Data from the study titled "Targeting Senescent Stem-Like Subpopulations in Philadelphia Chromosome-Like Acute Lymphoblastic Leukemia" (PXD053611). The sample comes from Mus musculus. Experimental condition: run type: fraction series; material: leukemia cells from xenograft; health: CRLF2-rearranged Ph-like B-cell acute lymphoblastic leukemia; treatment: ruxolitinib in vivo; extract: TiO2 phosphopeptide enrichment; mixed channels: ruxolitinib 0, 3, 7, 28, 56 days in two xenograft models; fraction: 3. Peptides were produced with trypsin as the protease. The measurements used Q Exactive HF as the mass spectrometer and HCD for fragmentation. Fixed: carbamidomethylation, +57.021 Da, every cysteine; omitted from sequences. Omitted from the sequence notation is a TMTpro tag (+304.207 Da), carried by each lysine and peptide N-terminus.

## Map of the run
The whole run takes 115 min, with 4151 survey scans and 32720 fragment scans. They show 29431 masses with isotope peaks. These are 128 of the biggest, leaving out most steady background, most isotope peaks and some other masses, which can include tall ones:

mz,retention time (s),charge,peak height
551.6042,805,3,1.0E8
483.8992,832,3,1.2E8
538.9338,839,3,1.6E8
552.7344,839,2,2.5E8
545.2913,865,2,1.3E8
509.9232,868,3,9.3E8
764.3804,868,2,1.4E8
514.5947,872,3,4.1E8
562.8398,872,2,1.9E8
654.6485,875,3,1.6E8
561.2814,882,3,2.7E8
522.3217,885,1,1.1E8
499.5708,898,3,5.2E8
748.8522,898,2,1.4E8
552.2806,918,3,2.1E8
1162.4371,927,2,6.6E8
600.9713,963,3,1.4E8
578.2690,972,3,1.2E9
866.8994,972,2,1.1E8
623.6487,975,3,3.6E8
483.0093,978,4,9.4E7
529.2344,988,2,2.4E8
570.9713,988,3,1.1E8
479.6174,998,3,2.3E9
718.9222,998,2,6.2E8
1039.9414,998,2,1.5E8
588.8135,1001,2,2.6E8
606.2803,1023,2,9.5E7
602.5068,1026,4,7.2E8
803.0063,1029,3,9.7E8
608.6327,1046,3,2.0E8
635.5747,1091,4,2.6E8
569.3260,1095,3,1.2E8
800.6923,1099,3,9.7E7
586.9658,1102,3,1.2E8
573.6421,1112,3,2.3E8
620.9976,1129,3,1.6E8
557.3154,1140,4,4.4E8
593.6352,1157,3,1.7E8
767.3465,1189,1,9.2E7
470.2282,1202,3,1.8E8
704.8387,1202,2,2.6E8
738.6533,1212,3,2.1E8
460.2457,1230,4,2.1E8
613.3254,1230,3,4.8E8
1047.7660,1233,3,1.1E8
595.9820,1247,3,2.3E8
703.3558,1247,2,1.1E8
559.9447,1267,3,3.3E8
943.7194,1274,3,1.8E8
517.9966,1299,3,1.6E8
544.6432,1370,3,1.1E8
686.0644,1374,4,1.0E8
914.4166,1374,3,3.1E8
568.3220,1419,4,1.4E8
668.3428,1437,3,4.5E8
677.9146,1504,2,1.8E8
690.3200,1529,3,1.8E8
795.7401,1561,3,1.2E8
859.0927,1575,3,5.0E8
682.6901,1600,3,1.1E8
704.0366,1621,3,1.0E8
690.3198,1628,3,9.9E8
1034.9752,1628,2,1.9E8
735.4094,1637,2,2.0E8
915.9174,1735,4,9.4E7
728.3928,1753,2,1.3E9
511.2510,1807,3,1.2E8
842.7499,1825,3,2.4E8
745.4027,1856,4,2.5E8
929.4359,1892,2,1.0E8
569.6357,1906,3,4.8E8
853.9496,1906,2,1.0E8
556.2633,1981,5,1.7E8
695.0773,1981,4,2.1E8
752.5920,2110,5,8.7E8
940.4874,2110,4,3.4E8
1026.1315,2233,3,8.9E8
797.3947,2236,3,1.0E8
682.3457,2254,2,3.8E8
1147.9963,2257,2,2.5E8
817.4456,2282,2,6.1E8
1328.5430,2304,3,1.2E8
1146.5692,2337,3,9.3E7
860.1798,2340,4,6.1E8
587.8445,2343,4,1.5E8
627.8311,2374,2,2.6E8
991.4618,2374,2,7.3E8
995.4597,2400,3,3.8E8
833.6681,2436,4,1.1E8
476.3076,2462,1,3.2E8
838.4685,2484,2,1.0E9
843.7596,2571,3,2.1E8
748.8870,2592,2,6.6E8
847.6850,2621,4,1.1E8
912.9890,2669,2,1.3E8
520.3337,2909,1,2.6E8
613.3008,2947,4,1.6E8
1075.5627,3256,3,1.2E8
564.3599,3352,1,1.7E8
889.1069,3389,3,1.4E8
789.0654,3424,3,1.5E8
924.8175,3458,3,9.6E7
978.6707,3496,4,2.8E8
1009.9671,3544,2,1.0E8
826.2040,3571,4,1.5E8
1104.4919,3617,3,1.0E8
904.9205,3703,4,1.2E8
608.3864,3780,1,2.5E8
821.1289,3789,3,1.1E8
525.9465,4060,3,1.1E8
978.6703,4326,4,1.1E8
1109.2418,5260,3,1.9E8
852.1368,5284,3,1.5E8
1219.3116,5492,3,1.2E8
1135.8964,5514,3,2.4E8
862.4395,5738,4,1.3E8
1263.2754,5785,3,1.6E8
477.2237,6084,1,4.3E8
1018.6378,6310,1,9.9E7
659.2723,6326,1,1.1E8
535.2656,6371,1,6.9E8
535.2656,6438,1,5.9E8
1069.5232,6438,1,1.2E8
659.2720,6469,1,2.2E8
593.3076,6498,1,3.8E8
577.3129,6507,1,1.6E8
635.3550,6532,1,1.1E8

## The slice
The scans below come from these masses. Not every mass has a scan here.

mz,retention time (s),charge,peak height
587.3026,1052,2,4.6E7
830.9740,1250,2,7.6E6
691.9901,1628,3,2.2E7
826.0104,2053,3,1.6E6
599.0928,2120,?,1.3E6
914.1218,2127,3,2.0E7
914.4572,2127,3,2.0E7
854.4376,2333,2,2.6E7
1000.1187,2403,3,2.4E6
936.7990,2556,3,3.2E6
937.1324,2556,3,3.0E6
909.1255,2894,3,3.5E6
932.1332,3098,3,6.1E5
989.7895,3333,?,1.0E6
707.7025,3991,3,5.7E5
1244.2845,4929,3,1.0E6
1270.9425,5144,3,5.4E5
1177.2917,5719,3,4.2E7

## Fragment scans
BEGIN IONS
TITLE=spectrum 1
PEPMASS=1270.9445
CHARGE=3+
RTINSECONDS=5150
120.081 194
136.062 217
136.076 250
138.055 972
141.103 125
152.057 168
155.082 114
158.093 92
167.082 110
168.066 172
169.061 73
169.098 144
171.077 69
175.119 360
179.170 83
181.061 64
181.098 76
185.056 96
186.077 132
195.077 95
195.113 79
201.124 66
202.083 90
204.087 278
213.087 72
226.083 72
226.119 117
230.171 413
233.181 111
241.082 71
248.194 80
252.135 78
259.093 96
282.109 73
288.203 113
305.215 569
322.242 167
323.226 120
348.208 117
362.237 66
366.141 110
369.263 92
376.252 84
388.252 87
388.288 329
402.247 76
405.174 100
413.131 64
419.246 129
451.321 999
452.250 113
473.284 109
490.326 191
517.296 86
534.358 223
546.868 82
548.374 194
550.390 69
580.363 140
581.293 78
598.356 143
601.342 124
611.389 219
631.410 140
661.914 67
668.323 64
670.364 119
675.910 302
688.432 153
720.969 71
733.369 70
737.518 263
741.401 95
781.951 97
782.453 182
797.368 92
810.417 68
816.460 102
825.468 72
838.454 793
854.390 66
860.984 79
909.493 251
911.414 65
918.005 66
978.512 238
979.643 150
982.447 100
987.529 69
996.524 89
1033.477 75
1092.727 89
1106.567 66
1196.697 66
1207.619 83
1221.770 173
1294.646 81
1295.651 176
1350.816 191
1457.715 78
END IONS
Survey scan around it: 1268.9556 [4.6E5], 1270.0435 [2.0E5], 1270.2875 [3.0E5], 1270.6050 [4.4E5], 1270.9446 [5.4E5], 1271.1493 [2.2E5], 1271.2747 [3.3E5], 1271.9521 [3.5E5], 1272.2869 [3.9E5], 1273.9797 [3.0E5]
Fragment annotation:
- y1, 175.119
- y2, 288.203
- y3, 402.247
- y4, 473.284
- y5, 601.342
- b1, 737.518
- b1++, 369.263
- b3, 979.643
- b3++, 490.326
- b4, 1092.727
- b4++, 546.868
- b5, 1221.770
- b5++, 611.389
- b6, 1350.816
- b6++, 675.910
- b8++, 781.951
- b9++, 825.468
- b10++, 860.984
- b11++, 918.005
- y1-NH3, 158.093
- y6-H3PO4, 670.364
- y7-H3PO4, 741.401
- y8-H3PO4, 838.454
- y9-H3PO4, 909.493
- y10-H3PO4, 996.524
- b9-H2O++, 816.460
- immonium F, 120.081
- immonium Y, 136.076
- tag ion, 305.215
- b8++ isotope, 782.453
Peptide: KLELEEPDSANSSFY(ph)STQSAPAS(ph)QANLR isolated at M+2
Certainty: tentative
Runners-up: KLELEEPDSANSSFYS(ph)TQSAPAS(ph)QANLR isolated at M+2, speculative; KLELEEPDSANSSFYST(ph)QSAPAS(ph)QANLR isolated at M+2, speculative; KLELEEPDSANSS(ph)FYSTQSAPAS(ph)QANLR isolated at M+2, speculative

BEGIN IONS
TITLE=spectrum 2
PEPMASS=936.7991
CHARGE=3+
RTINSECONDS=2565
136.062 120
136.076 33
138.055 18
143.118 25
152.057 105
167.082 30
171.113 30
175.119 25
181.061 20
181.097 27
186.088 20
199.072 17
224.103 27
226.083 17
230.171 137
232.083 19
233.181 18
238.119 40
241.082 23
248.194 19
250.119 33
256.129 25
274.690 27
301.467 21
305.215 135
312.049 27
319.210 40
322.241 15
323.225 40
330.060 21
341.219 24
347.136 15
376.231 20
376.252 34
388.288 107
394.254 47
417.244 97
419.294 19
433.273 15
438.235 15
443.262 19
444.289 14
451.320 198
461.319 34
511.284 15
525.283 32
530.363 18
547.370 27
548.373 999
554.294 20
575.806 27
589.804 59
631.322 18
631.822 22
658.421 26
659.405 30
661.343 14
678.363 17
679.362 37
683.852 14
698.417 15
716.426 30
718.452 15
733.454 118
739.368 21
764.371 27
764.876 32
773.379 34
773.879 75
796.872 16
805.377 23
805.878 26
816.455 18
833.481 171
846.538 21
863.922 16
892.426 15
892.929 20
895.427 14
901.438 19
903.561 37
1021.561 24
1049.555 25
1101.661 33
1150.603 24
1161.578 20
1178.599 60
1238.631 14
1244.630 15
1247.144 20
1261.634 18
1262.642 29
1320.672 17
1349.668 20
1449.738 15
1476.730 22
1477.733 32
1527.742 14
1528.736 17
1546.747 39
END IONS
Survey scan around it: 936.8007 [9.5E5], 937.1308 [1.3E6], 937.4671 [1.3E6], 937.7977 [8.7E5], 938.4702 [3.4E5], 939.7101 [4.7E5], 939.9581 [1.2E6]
Fragment annotation:
- y1, 451.320
- y2, 548.373
- y2++, 274.690
- y4, 733.454
- y5, 846.538
- y6, 903.561
- y8, 1101.661
- b1, 461.319
- b4, 718.452
- b5, 833.481
- b5++, 417.244
- b7, 1049.555
- b7++, 525.283
- b8, 1178.599
- b8++, 589.804
- y2-H2O, 530.363
- y3-H2O, 658.421
- y3-NH3, 659.405
- y4-NH3, 716.426
- b5-NH3, 816.455
- b8-NH3, 1161.578
- b9-CH4SO, 1261.634
- b11-CH4SO, 1476.730
- b12-H3PO4++, 805.377
- a7, 1021.561
- a8, 1150.603
- internal-GL-CO, 143.118
- internal-GL, 171.113
- internal-GQ, 186.088
- internal-PTG-H2O, 238.119
- internal-PTG, 256.129
- internal-PTGLGQ, 554.294
- tag ion, 305.215
- b12-H3PO4++ isotope, 805.878
- b11-CH4SO isotope, 1477.733
Peptide: RLSGDSEEM(ox)SQS(ph)PTGLGQPK
Certainty: good
Runners-up: RLSGDSEEM(ox)S(ph)QSPTGLGQPK, speculative

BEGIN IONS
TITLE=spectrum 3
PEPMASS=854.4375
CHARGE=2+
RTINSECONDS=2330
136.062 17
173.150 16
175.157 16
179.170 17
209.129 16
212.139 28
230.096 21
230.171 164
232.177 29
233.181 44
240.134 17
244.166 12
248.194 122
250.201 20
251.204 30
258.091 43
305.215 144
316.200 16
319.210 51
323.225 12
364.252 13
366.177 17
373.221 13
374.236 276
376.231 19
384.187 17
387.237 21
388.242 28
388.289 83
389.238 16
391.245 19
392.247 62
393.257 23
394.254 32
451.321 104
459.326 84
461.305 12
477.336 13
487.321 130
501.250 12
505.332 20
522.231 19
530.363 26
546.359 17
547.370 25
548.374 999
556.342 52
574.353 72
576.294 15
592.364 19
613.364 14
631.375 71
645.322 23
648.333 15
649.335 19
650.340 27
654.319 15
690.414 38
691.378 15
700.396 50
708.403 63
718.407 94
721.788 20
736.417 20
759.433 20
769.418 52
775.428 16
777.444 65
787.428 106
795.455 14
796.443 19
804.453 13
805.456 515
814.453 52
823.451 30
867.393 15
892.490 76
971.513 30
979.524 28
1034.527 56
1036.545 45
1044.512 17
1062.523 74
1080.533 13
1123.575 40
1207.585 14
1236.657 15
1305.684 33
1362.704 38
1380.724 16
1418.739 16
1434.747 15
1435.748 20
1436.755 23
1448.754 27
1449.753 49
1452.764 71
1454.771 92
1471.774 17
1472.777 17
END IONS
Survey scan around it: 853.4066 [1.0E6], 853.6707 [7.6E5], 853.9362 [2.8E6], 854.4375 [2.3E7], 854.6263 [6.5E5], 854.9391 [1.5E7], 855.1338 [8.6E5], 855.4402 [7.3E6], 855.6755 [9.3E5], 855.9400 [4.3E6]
Fragment annotation:
- y1, 451.321
- y2, 548.374
- y3, 708.403
- y4, 805.456
- y5, 892.490
- y6, 979.524
- y7, 1036.545
- y8, 1123.575
- y9, 1236.657
- y2-H2O, 530.363
- y3-NH3, 691.378
- b2-H3PO4, 487.321
- b3-H3PO4, 574.353
- b3-H2O, 654.319
- b4-H3PO4, 631.375
- b5-H3PO4, 718.407
- b8-H3PO4, 1062.523
- internal-PC-CO, 230.096
- internal-PC, 258.091
- tag ion, 305.215
Peptide: S(ph)LSGSSPCPK
Certainty: good
Runners-up: SLS(ph)GSSPCPK, speculative

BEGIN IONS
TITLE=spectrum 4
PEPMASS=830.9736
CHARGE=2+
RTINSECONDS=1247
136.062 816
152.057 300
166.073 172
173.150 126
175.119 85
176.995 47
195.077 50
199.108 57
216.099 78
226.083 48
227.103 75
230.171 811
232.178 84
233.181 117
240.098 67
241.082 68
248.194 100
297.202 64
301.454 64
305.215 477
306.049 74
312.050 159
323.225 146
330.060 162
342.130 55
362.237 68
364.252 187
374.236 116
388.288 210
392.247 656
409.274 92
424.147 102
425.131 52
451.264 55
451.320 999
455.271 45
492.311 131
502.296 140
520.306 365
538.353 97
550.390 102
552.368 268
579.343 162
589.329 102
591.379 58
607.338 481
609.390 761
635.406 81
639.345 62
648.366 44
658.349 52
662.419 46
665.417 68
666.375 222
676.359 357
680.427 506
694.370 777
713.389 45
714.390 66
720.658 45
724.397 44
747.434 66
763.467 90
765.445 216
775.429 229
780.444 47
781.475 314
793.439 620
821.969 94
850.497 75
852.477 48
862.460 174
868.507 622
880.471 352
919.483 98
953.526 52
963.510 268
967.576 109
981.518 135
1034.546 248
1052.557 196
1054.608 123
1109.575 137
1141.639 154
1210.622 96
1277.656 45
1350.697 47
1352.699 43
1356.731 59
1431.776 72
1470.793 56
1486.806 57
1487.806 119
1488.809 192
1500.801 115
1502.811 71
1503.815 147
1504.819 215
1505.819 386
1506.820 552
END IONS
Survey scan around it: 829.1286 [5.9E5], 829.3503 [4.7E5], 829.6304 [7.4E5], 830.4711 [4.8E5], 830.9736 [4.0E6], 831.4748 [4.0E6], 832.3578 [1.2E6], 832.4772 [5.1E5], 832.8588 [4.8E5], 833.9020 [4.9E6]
Fragment annotation:
- y1, 451.320
- y2, 552.368
- y3, 609.390
- y4, 680.427
- y5, 781.475
- y6, 868.507
- y7, 967.576
- y8, 1054.608
- y9, 1141.639
- b1, 392.247
- b2, 520.306
- b3, 607.338
- b4, 694.370
- b5, 793.439
- b6, 880.471
- b7, 981.518
- b8, 1052.557
- b9, 1109.575
- b10, 1210.622
- y3-H2O, 591.379
- y4-H2O, 662.419
- y5-H2O, 763.467
- y6-H2O, 850.497
- b2-H2O, 502.296
- b3-H2O, 589.329
- b4-H2O, 676.359
- b5-H2O, 775.429
- b6-H2O, 862.460
- b7-H2O, 963.510
- b8-H2O, 1034.546
- a1, 364.252
- a2, 492.311
- a3, 579.343
- a4, 666.375
- a5, 765.445
- a6, 852.477
- a7, 953.526
- precursor-H2O++, 821.969
- internal-QS, 216.099
- tag ion, 305.215
Peptide: SQSSVSTAGTK
Certainty: firm

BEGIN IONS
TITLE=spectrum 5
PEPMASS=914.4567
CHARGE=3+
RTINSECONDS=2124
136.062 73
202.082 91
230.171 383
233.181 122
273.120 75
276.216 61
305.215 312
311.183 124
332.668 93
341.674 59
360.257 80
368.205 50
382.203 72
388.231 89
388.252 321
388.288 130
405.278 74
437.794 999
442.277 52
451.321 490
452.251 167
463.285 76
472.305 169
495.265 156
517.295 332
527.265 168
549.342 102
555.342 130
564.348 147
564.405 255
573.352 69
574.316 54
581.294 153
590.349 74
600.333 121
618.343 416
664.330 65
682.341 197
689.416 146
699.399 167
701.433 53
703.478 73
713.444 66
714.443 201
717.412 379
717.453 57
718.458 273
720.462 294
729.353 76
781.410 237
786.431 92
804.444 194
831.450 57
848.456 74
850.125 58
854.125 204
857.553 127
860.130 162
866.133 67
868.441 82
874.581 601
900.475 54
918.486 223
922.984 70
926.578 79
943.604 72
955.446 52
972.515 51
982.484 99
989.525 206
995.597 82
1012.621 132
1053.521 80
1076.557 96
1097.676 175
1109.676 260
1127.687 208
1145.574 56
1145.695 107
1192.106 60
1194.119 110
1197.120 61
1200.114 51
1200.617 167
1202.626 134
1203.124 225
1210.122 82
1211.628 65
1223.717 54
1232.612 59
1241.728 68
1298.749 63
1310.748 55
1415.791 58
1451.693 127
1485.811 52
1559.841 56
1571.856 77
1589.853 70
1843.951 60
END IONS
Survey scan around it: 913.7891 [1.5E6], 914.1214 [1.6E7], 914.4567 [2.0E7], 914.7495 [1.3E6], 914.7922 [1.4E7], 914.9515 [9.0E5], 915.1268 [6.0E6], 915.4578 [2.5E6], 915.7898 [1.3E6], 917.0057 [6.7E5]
Fragment annotation:
- y1, 451.321
- y2, 564.405
- y5, 874.581
- y5++, 437.794
- b1, 452.251
- b2, 581.294
- b3, 682.341
- b4, 781.410
- b5, 868.441
- b6, 982.484
- b7, 1053.521
- y3-NH3, 703.478
- y5-NH3, 857.553
- y6-H3PO4, 943.604
- y6-H3PO4++, 472.305
- y8-H3PO4, 1127.687
- y8-H3PO4++, 564.348
- y9-H3PO4, 1241.728
- y11-H3PO4, 1415.791
- y13-H3PO4, 1589.853
- b2-CH4SO, 517.295
- b3-CH4SO, 618.343
- b3-H2O, 664.330
- b4-CH4SO, 717.412
- b5-CH4SO, 804.444
- b6-CH4SO, 918.486
- b7-CH4SO, 989.525
- b8-CH4SO, 1076.557
- b12-CH4SO, 1451.693
- internal-SNA, 273.120
- internal-PGR, 311.183
- tag ion, 305.215
Peptide: M(ox)ETVSNASSSSNPSS(ph)PGRIK isolated at M+1
Certainty: firm

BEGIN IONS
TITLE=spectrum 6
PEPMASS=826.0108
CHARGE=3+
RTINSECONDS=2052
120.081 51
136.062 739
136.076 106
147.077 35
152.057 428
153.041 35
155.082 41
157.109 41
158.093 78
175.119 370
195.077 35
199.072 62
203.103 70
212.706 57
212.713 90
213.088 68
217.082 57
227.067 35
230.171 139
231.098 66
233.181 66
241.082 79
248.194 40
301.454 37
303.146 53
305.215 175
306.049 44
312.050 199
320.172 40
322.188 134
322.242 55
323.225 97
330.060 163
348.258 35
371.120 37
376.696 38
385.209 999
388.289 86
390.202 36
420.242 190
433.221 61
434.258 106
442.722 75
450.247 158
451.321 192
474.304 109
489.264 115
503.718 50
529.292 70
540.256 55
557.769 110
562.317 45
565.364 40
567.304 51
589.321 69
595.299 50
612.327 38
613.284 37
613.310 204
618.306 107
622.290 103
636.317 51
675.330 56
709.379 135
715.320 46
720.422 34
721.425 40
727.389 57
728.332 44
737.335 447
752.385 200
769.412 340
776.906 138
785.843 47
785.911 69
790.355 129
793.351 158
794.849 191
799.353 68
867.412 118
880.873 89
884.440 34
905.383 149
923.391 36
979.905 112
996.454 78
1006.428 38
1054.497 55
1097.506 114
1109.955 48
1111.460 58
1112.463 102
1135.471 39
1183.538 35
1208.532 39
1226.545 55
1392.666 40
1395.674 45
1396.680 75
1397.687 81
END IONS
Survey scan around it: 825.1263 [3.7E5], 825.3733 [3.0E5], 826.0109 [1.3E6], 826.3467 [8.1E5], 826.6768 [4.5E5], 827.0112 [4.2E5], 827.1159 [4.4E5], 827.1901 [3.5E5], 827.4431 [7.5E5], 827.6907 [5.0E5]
Fragment annotation:
- y1, 175.119
- y2, 322.188
- y3, 450.247
- y5, 769.412
- y5++, 385.209
- y6, 884.440
- y6++, 442.722
- y8++, 557.769
- y9++, 622.290
- y11++, 737.335
- y12++, 794.849
- y14++, 880.873
- b1, 420.242
- y1-H2O, 157.109
- y1-NH3, 158.093
- y3-NH3, 433.221
- y4-NH3, 589.321
- y5-NH3, 752.385
- y5-NH3++, 376.696
- y6-NH3, 867.412
- y7-NH3, 996.454
- y8-NH3, 1097.506
- y9-NH3, 1226.545
- y9-H2O++, 613.284
- y11-H2O++, 728.332
- y12-H2O++, 785.843
- y16-H3PO4++, 979.905
- b2-H3PO4, 489.264
- b3-H3PO4, 618.306
- b4-H3PO4, 675.330
- b5-H3PO4, 790.355
- b6-H3PO4, 905.383
- b7-H3PO4, 1006.428
- b8-H3PO4, 1135.471
- precursor-H3PO4+++, 793.351
- internal-DT-H2O, 199.072
- internal-TE-CO, 203.103
- internal-TE-H2O, 213.088
- internal-DT, 217.082
- internal-TE, 231.098
- internal-YR, 320.172
- internal-YRQF, 595.299
- immonium F, 120.081
- immonium Y, 136.076
- tag ion, 305.215
Peptide: DS(ph)EGDDTEETEDYRQFR
Certainty: firm

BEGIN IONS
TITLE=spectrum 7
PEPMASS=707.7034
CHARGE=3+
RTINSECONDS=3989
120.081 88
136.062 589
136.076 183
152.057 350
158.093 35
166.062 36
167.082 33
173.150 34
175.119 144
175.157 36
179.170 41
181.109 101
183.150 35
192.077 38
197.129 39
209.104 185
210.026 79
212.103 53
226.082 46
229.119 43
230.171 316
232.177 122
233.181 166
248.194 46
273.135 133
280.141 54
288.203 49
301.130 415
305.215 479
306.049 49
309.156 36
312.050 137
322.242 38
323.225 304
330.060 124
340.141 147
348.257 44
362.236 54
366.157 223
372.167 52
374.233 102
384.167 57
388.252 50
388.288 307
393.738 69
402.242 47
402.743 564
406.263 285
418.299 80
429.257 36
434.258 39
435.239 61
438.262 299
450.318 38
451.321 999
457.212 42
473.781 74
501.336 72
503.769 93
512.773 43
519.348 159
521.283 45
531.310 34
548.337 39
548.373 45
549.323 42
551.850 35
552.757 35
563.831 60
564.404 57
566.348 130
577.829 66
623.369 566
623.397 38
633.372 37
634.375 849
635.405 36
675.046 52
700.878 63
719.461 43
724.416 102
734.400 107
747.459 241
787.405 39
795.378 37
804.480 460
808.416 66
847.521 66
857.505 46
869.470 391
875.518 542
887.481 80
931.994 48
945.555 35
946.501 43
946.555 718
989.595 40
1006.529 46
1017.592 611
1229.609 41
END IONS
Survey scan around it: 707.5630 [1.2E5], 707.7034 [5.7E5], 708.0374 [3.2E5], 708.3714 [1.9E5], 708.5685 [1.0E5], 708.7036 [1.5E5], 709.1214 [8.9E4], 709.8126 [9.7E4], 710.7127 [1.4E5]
Fragment annotation:
- y1, 451.321
- y2, 566.348
- y3, 623.369
- y6++, 552.757
- b1, 406.263
- b2, 519.348
- b3, 634.375
- b4, 747.459
- b5, 804.480
- b6, 875.518
- b7, 946.555
- b8, 1017.592
- b9++, 577.829
- y2-H2O, 548.337
- y2-NH3, 549.323
- y5-H3PO4, 869.470
- y5-H3PO4++, 435.239
- y6-H3PO4, 1006.529
- y6-H3PO4++, 503.769
- b2-H2O, 501.336
- b6-H2O, 857.505
- b11-H3PO4++, 700.878
- a4, 719.461
- a6, 847.521
- a8, 989.595
- precursor-H3PO4+++, 675.046
- internal-AH-CO, 181.109
- internal-AH, 209.104
- internal-ID, 229.119
- internal-HY-CO, 273.135
- internal-AAH, 280.141
- internal-HY, 301.130
- internal-AHY, 372.167
- immonium Y, 136.076
- tag ion, 305.215
Peptide: TIDLGAAAHYT(ph)GDK
Certainty: firm

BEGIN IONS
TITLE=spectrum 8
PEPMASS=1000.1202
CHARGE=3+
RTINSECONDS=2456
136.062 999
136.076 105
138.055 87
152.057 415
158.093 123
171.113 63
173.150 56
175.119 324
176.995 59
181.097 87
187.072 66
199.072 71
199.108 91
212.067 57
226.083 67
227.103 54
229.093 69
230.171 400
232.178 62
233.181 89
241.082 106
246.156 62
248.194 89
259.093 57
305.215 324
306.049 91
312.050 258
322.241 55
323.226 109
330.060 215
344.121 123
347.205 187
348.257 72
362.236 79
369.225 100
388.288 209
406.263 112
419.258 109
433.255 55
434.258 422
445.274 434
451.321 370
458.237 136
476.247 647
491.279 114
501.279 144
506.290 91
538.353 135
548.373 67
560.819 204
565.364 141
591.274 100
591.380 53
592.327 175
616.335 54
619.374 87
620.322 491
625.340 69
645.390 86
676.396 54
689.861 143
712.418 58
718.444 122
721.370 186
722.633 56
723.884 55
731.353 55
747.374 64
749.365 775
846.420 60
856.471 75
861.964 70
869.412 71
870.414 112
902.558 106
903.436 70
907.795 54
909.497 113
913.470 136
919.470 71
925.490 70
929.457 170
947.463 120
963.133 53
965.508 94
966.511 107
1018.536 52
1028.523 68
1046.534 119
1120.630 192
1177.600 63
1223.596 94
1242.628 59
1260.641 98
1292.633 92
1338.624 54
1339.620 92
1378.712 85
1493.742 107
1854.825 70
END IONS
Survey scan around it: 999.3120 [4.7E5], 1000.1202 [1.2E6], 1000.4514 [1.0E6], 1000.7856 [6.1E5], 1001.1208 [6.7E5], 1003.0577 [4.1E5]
Fragment annotation:
- y1, 451.321
- y2, 538.353
- y4, 712.418
- y6, 856.471
- b1, 419.258
- b2, 506.290
- b3, 619.374
- b4, 718.444
- b9, 1177.600
- b10, 1292.633
- y7-H3PO4, 925.490
- a3, 591.380
- tag ion, 305.215
Peptide: NSLVTGGEDDRM(ox)S(ph)VNS(ph)GSSSSK
Certainty: fair
Runners-up: NSLVT(ph)GGEDDRM(ox)SVNS(ph)GSSSSK, speculative

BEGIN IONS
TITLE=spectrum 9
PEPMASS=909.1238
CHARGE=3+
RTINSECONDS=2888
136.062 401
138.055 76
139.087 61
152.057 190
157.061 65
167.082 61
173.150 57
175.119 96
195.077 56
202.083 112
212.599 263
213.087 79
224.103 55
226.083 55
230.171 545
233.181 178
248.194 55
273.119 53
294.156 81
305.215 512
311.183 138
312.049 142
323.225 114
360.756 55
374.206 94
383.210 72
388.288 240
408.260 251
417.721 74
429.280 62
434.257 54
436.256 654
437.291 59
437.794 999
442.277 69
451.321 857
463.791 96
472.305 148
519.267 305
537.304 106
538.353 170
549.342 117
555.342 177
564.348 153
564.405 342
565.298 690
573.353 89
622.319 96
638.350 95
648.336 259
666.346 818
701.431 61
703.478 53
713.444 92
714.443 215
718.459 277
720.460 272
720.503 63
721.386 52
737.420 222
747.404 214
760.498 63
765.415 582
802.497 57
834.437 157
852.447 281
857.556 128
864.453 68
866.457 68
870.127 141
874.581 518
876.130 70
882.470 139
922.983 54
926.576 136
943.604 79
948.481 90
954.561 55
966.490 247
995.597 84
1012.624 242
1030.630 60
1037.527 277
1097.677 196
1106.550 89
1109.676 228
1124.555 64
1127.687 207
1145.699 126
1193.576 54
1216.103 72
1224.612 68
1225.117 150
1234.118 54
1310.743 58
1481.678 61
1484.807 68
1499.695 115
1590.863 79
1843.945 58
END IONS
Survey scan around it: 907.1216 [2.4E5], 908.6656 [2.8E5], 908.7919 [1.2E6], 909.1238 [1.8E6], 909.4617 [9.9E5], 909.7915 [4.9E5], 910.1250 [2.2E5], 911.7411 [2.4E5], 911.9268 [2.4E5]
Fragment annotation:
- y1, 451.321
- y2, 564.405
- y3, 720.503
- y3++, 360.756
- y5, 874.581
- y5++, 437.794
- b1, 436.256
- b2, 565.298
- b3, 666.346
- b4, 765.415
- b5, 852.447
- b6, 966.490
- b7, 1037.527
- b8, 1124.555
- b12, 1499.695
- y3-NH3, 703.478
- y4-NH3, 760.498
- y5-NH3, 857.556
- y5-NH3++, 429.280
- y6-H3PO4, 943.604
- y6-H3PO4++, 472.305
- y7-H3PO4, 1030.630
- y8-H3PO4, 1127.687
- y8-H3PO4++, 564.348
- b3-H2O, 648.336
- b4-H2O, 747.404
- b5-H2O, 834.437
- b6-H2O, 948.481
- b8-H2O, 1106.550
- b9-H2O, 1193.576
- b12-H2O, 1481.678
- a1, 408.260
- a2, 537.304
- a3, 638.350
- a4, 737.420
- precursor-H3PO4+++, 876.130
- internal-SN, 202.083
- internal-SNA, 273.119
- internal-PGR, 311.183
- tag ion, 305.215
Peptide: METVSNASSSSNPSS(ph)PGRIK isolated at M+1
Certainty: good

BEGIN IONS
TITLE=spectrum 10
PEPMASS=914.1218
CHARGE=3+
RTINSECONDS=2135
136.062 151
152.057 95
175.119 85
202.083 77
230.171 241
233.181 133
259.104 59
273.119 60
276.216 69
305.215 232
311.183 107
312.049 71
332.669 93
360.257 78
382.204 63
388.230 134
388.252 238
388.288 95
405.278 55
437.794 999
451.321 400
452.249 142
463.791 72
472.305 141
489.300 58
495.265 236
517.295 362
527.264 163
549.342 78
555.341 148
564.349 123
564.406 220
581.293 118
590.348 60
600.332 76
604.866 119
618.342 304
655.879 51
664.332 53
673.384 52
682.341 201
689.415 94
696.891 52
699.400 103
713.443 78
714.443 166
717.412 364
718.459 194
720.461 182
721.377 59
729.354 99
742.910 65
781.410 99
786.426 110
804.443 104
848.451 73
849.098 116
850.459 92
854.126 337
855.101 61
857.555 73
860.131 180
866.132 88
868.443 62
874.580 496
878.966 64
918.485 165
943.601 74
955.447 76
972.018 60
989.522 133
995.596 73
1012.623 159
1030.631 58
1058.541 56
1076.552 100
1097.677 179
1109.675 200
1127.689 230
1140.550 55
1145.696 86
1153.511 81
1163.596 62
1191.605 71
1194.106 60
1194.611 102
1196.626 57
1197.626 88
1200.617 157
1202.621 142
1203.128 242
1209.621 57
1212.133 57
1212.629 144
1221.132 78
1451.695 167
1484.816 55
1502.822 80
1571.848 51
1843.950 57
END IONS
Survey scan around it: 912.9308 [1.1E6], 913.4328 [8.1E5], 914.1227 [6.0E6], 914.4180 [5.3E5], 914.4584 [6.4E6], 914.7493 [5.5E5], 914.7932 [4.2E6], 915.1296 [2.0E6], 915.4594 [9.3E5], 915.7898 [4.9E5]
Fragment annotation:
- y1, 451.321
- y2, 564.406
- y5, 874.580
- y5++, 437.794
- b1, 452.249
- b2, 581.293
- b3, 682.341
- b4, 781.410
- b5, 868.443
- b8, 1140.550
- y5-NH3, 857.555
- y6-H3PO4, 943.601
- y6-H3PO4++, 472.305
- y7-H3PO4, 1030.631
- y8-H3PO4, 1127.689
- y8-H3PO4++, 564.349
- y12-H3PO4, 1502.822
- b2-CH4SO, 517.295
- b3-CH4SO, 618.342
- b3-H2O, 664.332
- b4-CH4SO, 717.412
- b5-CH4SO, 804.443
- b6-CH4SO, 918.485
- b7-CH4SO, 989.522
- b8-CH4SO, 1076.552
- b9-CH4SO, 1163.596
- b12-CH4SO, 1451.695
- internal-SNA, 273.119
- internal-PGR, 311.183
- tag ion, 305.215
Peptide: M(ox)ETVSNASSSSNPSS(ph)PGRIK
Certainty: firm

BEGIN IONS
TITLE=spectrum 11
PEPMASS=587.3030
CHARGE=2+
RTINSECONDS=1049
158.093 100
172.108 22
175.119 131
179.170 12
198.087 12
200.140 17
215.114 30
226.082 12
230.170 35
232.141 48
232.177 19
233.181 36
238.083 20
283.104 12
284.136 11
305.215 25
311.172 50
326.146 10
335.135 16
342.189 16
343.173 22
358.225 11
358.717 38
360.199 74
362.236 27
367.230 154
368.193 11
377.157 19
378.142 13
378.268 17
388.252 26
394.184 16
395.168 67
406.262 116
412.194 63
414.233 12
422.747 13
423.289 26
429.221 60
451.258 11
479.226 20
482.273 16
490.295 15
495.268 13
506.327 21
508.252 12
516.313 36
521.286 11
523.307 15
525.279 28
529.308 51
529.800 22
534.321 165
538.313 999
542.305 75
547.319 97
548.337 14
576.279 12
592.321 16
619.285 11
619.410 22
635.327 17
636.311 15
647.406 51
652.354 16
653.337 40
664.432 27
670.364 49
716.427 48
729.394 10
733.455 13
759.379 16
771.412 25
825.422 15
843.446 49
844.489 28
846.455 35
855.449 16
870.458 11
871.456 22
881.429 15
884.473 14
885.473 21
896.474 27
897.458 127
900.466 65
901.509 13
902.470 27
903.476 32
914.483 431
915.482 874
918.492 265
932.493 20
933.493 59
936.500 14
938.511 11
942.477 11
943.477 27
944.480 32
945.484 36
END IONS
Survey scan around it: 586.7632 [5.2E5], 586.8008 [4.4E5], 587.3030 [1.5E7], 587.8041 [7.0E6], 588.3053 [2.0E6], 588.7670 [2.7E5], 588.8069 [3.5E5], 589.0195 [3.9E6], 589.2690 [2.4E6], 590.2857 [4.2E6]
Fragment annotation:
- y1, 175.119
- y2, 232.141
- y3, 360.199
- b1, 406.262
- b2, 534.321
- y1-NH3, 158.093
- y2-NH3, 215.114
- y3-H2O, 342.189
- y3-NH3, 343.173
- y5-H3PO4, 542.305
- y6-H3PO4, 670.364
- b2-H2O, 516.313
- b4-H3PO4, 716.427
- b5-H3PO4, 844.489
- b6-H3PO4, 901.509
- a1, 378.268
- a2, 506.327
- precursor-H3PO4++, 538.313
- tag ion, 305.215
Peptide: TQS(ph)IQGR
Certainty: fair

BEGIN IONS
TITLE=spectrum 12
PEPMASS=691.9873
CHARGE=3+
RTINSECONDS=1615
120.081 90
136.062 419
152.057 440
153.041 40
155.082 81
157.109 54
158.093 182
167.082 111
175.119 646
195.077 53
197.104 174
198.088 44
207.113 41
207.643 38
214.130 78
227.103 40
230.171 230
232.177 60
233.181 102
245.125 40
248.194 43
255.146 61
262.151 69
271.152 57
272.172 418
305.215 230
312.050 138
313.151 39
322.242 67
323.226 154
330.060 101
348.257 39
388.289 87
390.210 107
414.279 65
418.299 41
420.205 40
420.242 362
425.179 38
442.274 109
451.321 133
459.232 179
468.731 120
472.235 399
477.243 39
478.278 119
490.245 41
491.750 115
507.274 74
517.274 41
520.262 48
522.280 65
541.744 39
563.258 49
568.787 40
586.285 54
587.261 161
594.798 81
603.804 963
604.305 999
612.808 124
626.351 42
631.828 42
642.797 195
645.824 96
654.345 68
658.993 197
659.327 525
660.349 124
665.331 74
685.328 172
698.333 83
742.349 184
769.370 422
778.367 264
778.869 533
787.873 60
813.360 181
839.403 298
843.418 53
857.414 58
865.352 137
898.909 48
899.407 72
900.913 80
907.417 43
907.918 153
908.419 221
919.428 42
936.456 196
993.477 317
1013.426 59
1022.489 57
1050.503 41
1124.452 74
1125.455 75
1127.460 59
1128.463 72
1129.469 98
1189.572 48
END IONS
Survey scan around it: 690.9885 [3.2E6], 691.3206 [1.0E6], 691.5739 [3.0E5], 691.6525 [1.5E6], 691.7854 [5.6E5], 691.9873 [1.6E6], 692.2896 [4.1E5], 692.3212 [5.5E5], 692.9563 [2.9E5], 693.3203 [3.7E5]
Fragment annotation:
- y1, 175.119
- y2, 262.151
- y3, 390.210
- b1, 420.242
- b2, 507.274
- b3, 654.345
- b4, 769.370
- b6++, 491.750
- b7++, 520.262
- b8++, 568.787
- b10++, 645.824
- y1-H2O, 157.109
- y1-NH3, 158.093
- y2-NH3, 245.125
- y4-H3PO4, 459.232
- y6-H3PO4, 685.328
- y7-H3PO4, 742.349
- y8-H3PO4, 839.403
- y8-H3PO4++, 420.205
- y9-H3PO4, 936.456
- y9-H3PO4++, 468.731
- y10-H3PO4, 993.477
- y12-H3PO4++, 603.804
- y15-H3PO4++, 778.367
- b7-NH3, 1022.489
- b14-H3PO4++, 857.414
- a3, 626.351
- precursor-H3PO4+++, 658.993
- internal-GRG, 271.152
- immonium F, 120.081
- tag ion, 305.215
- y12-H3PO4++ isotope, 604.305
- precursor-H3PO4+++ isotope, 659.327
- y15-H3PO4++ isotope, 778.869
Peptide: DSFDGRGPPGPES(ph)QSR isolated at M+1
Certainty: firm

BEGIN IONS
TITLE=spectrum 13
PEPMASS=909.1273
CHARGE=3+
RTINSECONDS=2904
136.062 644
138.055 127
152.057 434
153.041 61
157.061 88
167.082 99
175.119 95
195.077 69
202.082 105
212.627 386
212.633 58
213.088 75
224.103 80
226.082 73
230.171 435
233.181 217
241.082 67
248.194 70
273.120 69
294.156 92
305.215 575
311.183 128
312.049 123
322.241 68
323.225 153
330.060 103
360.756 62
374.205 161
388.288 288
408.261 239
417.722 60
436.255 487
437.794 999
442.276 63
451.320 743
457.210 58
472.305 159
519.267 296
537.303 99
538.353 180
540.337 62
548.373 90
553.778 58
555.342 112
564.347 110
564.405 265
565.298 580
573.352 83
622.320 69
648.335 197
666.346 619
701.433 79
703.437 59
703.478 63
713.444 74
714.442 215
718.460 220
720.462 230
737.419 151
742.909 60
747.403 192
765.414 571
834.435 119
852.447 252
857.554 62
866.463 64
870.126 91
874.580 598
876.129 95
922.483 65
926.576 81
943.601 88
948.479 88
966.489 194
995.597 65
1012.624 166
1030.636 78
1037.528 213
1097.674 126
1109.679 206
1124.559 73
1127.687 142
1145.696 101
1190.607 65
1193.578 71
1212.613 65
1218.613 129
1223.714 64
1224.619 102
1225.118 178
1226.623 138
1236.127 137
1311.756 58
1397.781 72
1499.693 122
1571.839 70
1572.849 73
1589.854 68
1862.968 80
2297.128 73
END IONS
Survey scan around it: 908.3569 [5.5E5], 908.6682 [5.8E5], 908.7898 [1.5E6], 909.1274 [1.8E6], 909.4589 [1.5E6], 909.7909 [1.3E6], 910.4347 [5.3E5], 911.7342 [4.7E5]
Fragment annotation:
- y1, 451.320
- y2, 564.405
- y3++, 360.756
- y5, 874.580
- y5++, 437.794
- b1, 436.255
- b2, 565.298
- b3, 666.346
- b4, 765.414
- b5, 852.447
- b6, 966.489
- b7, 1037.528
- b8, 1124.559
- b12, 1499.693
- y3-NH3, 703.478
- y5-NH3, 857.554
- y6-H3PO4, 943.601
- y6-H3PO4++, 472.305
- y7-H3PO4, 1030.636
- y8-H3PO4, 1127.687
- y8-H3PO4++, 564.347
- y13-H3PO4, 1589.854
- b3-H2O, 648.335
- b4-H2O, 747.403
- b5-H2O, 834.435
- b6-H2O, 948.479
- b9-H2O, 1193.578
- a1, 408.261
- a2, 537.303
- a4, 737.419
- precursor-H3PO4+++, 876.129
- internal-SN, 202.082
- internal-SNA, 273.120
- internal-PGR, 311.183
- tag ion, 305.215
Peptide: METVSNASSSSNPSS(ph)PGRIK isolated at M+1
Certainty: firm

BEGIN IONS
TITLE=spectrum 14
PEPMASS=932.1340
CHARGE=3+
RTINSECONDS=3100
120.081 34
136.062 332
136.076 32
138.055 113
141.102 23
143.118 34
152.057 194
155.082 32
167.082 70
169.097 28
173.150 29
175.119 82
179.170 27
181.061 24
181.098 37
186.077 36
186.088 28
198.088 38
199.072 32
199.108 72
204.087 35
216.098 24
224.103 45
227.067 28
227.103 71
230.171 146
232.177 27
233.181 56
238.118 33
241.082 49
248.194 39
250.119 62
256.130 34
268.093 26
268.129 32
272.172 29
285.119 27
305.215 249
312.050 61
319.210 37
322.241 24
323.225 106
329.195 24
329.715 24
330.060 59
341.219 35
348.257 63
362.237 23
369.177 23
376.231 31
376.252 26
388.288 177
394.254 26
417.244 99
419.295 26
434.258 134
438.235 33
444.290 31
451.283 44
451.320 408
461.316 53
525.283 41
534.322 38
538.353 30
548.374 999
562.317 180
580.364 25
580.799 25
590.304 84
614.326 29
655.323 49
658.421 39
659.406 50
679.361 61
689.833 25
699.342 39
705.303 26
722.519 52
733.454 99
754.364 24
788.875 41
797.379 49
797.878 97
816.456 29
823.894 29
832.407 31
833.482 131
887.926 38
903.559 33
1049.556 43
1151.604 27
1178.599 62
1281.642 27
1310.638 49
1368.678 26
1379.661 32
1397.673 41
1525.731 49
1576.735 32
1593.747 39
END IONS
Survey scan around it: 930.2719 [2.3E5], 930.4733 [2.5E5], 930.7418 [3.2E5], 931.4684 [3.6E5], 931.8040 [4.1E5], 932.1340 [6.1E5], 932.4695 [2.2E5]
Fragment annotation:
- y1, 451.320
- y2, 548.374
- y4, 733.454
- y6, 903.559
- b1, 461.316
- b5, 833.482
- b5++, 417.244
- b7, 1049.556
- b7++, 525.283
- b8, 1178.599
- b9++, 655.323
- y3-H2O, 658.421
- y3-NH3, 659.406
- b5-NH3, 816.456
- b8-H2O++, 580.799
- b10-H3PO4++, 689.833
- b12-H3PO4, 1593.747
- b12-H3PO4++, 797.379
- internal-PTG-H2O, 238.118
- internal-PTG, 256.130
- tag ion, 305.215
- b12-H3PO4++ isotope, 797.878
Peptide: RLSGDSEEMS(ph)QSPTGLGQPK isolated at M+2
Certainty: tentative
Runners-up: RLSGDSEEMSQS(ph)PTGLGQPK isolated at M+2, tentative

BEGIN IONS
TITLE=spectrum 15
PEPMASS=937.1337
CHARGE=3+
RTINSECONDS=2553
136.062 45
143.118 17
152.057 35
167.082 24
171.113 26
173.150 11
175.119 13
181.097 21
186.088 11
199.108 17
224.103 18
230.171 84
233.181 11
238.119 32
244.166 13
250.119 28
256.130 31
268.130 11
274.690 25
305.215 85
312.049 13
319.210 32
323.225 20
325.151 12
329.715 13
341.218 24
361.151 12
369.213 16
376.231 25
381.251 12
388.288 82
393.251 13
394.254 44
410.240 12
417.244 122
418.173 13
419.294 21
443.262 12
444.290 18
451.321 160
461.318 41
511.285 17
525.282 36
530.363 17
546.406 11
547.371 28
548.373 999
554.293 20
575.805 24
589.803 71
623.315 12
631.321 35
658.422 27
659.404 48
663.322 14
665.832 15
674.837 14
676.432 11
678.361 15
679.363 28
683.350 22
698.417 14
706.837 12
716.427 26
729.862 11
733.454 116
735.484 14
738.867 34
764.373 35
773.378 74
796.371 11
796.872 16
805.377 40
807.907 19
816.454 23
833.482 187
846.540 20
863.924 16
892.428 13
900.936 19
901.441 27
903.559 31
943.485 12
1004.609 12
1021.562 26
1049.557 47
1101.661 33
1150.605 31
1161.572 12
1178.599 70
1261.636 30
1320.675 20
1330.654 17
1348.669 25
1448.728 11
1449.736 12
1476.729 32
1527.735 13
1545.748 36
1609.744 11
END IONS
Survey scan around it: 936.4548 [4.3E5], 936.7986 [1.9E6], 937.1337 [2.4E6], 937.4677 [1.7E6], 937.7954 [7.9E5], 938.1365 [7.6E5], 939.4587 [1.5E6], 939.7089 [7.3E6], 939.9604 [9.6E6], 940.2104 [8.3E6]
Fragment annotation:
- y1, 451.321
- y2, 548.373
- y2++, 274.690
- y3, 676.432
- y4, 733.454
- y5, 846.540
- y6, 903.559
- y7, 1004.609
- y8, 1101.661
- b1, 461.318
- b5, 833.482
- b5++, 417.244
- b7, 1049.557
- b7++, 525.282
- b8, 1178.599
- b8++, 589.803
- b9++, 663.322
- b10++, 706.837
- y2-H2O, 530.363
- y3-H2O, 658.422
- y3-NH3, 659.404
- y4-NH3, 716.427
- b5-NH3, 816.454
- b8-NH3, 1161.572
- b9-CH4SO, 1261.636
- b10-CH4SO, 1348.669
- b11-CH4SO, 1476.729
- b12-H3PO4, 1609.744
- b12-H3PO4++, 805.377
- a2, 546.406
- a7, 1021.562
- a8, 1150.605
- internal-GL-CO, 143.118
- internal-GL, 171.113
- internal-PT-H2O, 181.097
- internal-GQ, 186.088
- internal-PT, 199.108
- internal-PTG-H2O, 238.119
- internal-PTG, 256.130
- internal-PTGL, 369.213
- internal-PTGLGQ, 554.293
- tag ion, 305.215
Peptide: RLSGDSEEM(ox)SQS(ph)PTGLGQPK isolated at M+1
Certainty: good

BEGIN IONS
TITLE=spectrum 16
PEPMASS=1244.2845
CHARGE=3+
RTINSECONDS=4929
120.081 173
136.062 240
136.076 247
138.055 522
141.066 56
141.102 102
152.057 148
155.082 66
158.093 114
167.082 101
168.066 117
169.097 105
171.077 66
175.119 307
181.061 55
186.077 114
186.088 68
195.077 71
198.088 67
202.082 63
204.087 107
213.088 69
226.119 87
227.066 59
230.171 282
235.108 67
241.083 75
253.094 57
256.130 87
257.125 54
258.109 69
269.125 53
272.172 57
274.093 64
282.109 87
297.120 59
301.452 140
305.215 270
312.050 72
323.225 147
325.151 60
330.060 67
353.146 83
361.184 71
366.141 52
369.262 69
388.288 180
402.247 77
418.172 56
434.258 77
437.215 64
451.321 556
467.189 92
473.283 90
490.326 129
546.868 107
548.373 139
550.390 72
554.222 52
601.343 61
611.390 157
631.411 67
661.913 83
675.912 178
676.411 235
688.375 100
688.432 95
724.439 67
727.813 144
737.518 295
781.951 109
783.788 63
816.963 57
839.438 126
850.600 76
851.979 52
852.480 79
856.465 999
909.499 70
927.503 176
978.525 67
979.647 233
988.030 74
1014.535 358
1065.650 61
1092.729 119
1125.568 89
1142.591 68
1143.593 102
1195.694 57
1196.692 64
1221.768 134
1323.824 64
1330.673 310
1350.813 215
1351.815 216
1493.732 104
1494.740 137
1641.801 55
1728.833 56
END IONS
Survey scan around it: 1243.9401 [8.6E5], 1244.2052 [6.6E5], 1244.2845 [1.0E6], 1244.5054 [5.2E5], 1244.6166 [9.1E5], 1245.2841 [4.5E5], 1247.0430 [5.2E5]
Fragment annotation:
- y1, 175.119
- y3, 402.247
- y4, 473.283
- y5, 601.343
- y6, 688.375
- y8, 856.465
- y9, 927.503
- y10, 1014.535
- y11, 1142.591
- y13, 1330.673
- y14, 1493.732
- b1, 737.518
- b1++, 369.262
- b2, 850.600
- b3, 979.647
- b3++, 490.326
- b4, 1092.729
- b4++, 546.868
- b5, 1221.768
- b5++, 611.390
- b6, 1350.813
- b6++, 675.912
- b7++, 724.439
- b8++, 781.951
- y1-NH3, 158.093
- y8-NH3, 839.438
- y9-H2O, 909.499
- y11-NH3, 1125.568
- b10-H3PO4++, 851.979
- internal-AP-CO, 141.102
- internal-AP, 169.097
- internal-AN, 186.088
- internal-NS, 202.082
- internal-PD, 213.088
- internal-SF, 235.108
- internal-SAP, 256.130
- immonium F, 120.081
- immonium Y, 136.076
- tag ion, 305.215
- b6++ isotope, 676.411
- b10-H3PO4++ isotope, 852.480
- y11 isotope, 1143.593
- b6 isotope, 1351.815
- y14 isotope, 1494.740
Peptide: KLELEEPDS(ph)ANSSFYSTQSAPASQANLR isolated at M+2
Certainty: tentative
Runners-up: KLELEEPDS(ph)AN(deam)SSFYSTQSAPASQANLR isolated at M+1, speculative; KLELEEPDSANS(ph)SFYSTQSAPASQANLR isolated at M+2, speculative; KLELEEPDSANSS(ph)FYSTQSAPASQANLR isolated at M+2, speculative

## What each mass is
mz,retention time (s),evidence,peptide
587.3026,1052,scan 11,TQS(ph)IQGR (uncertain)
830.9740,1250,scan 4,SQSSVSTAGTK
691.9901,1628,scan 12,DSFDGRGPPGPES(ph)QSR isolated at M+1
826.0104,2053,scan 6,DS(ph)EGDDTEETEDYRQFR
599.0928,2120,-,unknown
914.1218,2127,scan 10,M(ox)ETVSNASSSSNPSS(ph)PGRIK
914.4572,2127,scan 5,M(ox)ETVSNASSSSNPSS(ph)PGRIK isolated at M+1
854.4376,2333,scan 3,S(ph)LSGSSPCPK (site uncertain)
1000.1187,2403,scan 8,NSLVTGGEDDRM(ox)S(ph)VNS(ph)GSSSSK (site uncertain)
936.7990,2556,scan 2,RLSGDSEEM(ox)SQS(ph)PTGLGQPK (site uncertain)
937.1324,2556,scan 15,RLSGDSEEM(ox)SQS(ph)PTGLGQPK isolated at M+1
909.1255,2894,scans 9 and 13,METVSNASSSSNPSS(ph)PGRIK isolated at M+1
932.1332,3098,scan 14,RLSGDSEEMS(ph)QSPTGLGQPK isolated at M+2 (site uncertain)
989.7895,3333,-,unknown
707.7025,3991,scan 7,TIDLGAAAHYT(ph)GDK
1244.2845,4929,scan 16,KLELEEPDS(ph)ANSSFYSTQSAPASQANLR isolated at M+2 (modification uncertain)
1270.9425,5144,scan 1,KLELEEPDSANSSFY(ph)STQSAPAS(ph)QANLR isolated at M+2 (site uncertain)
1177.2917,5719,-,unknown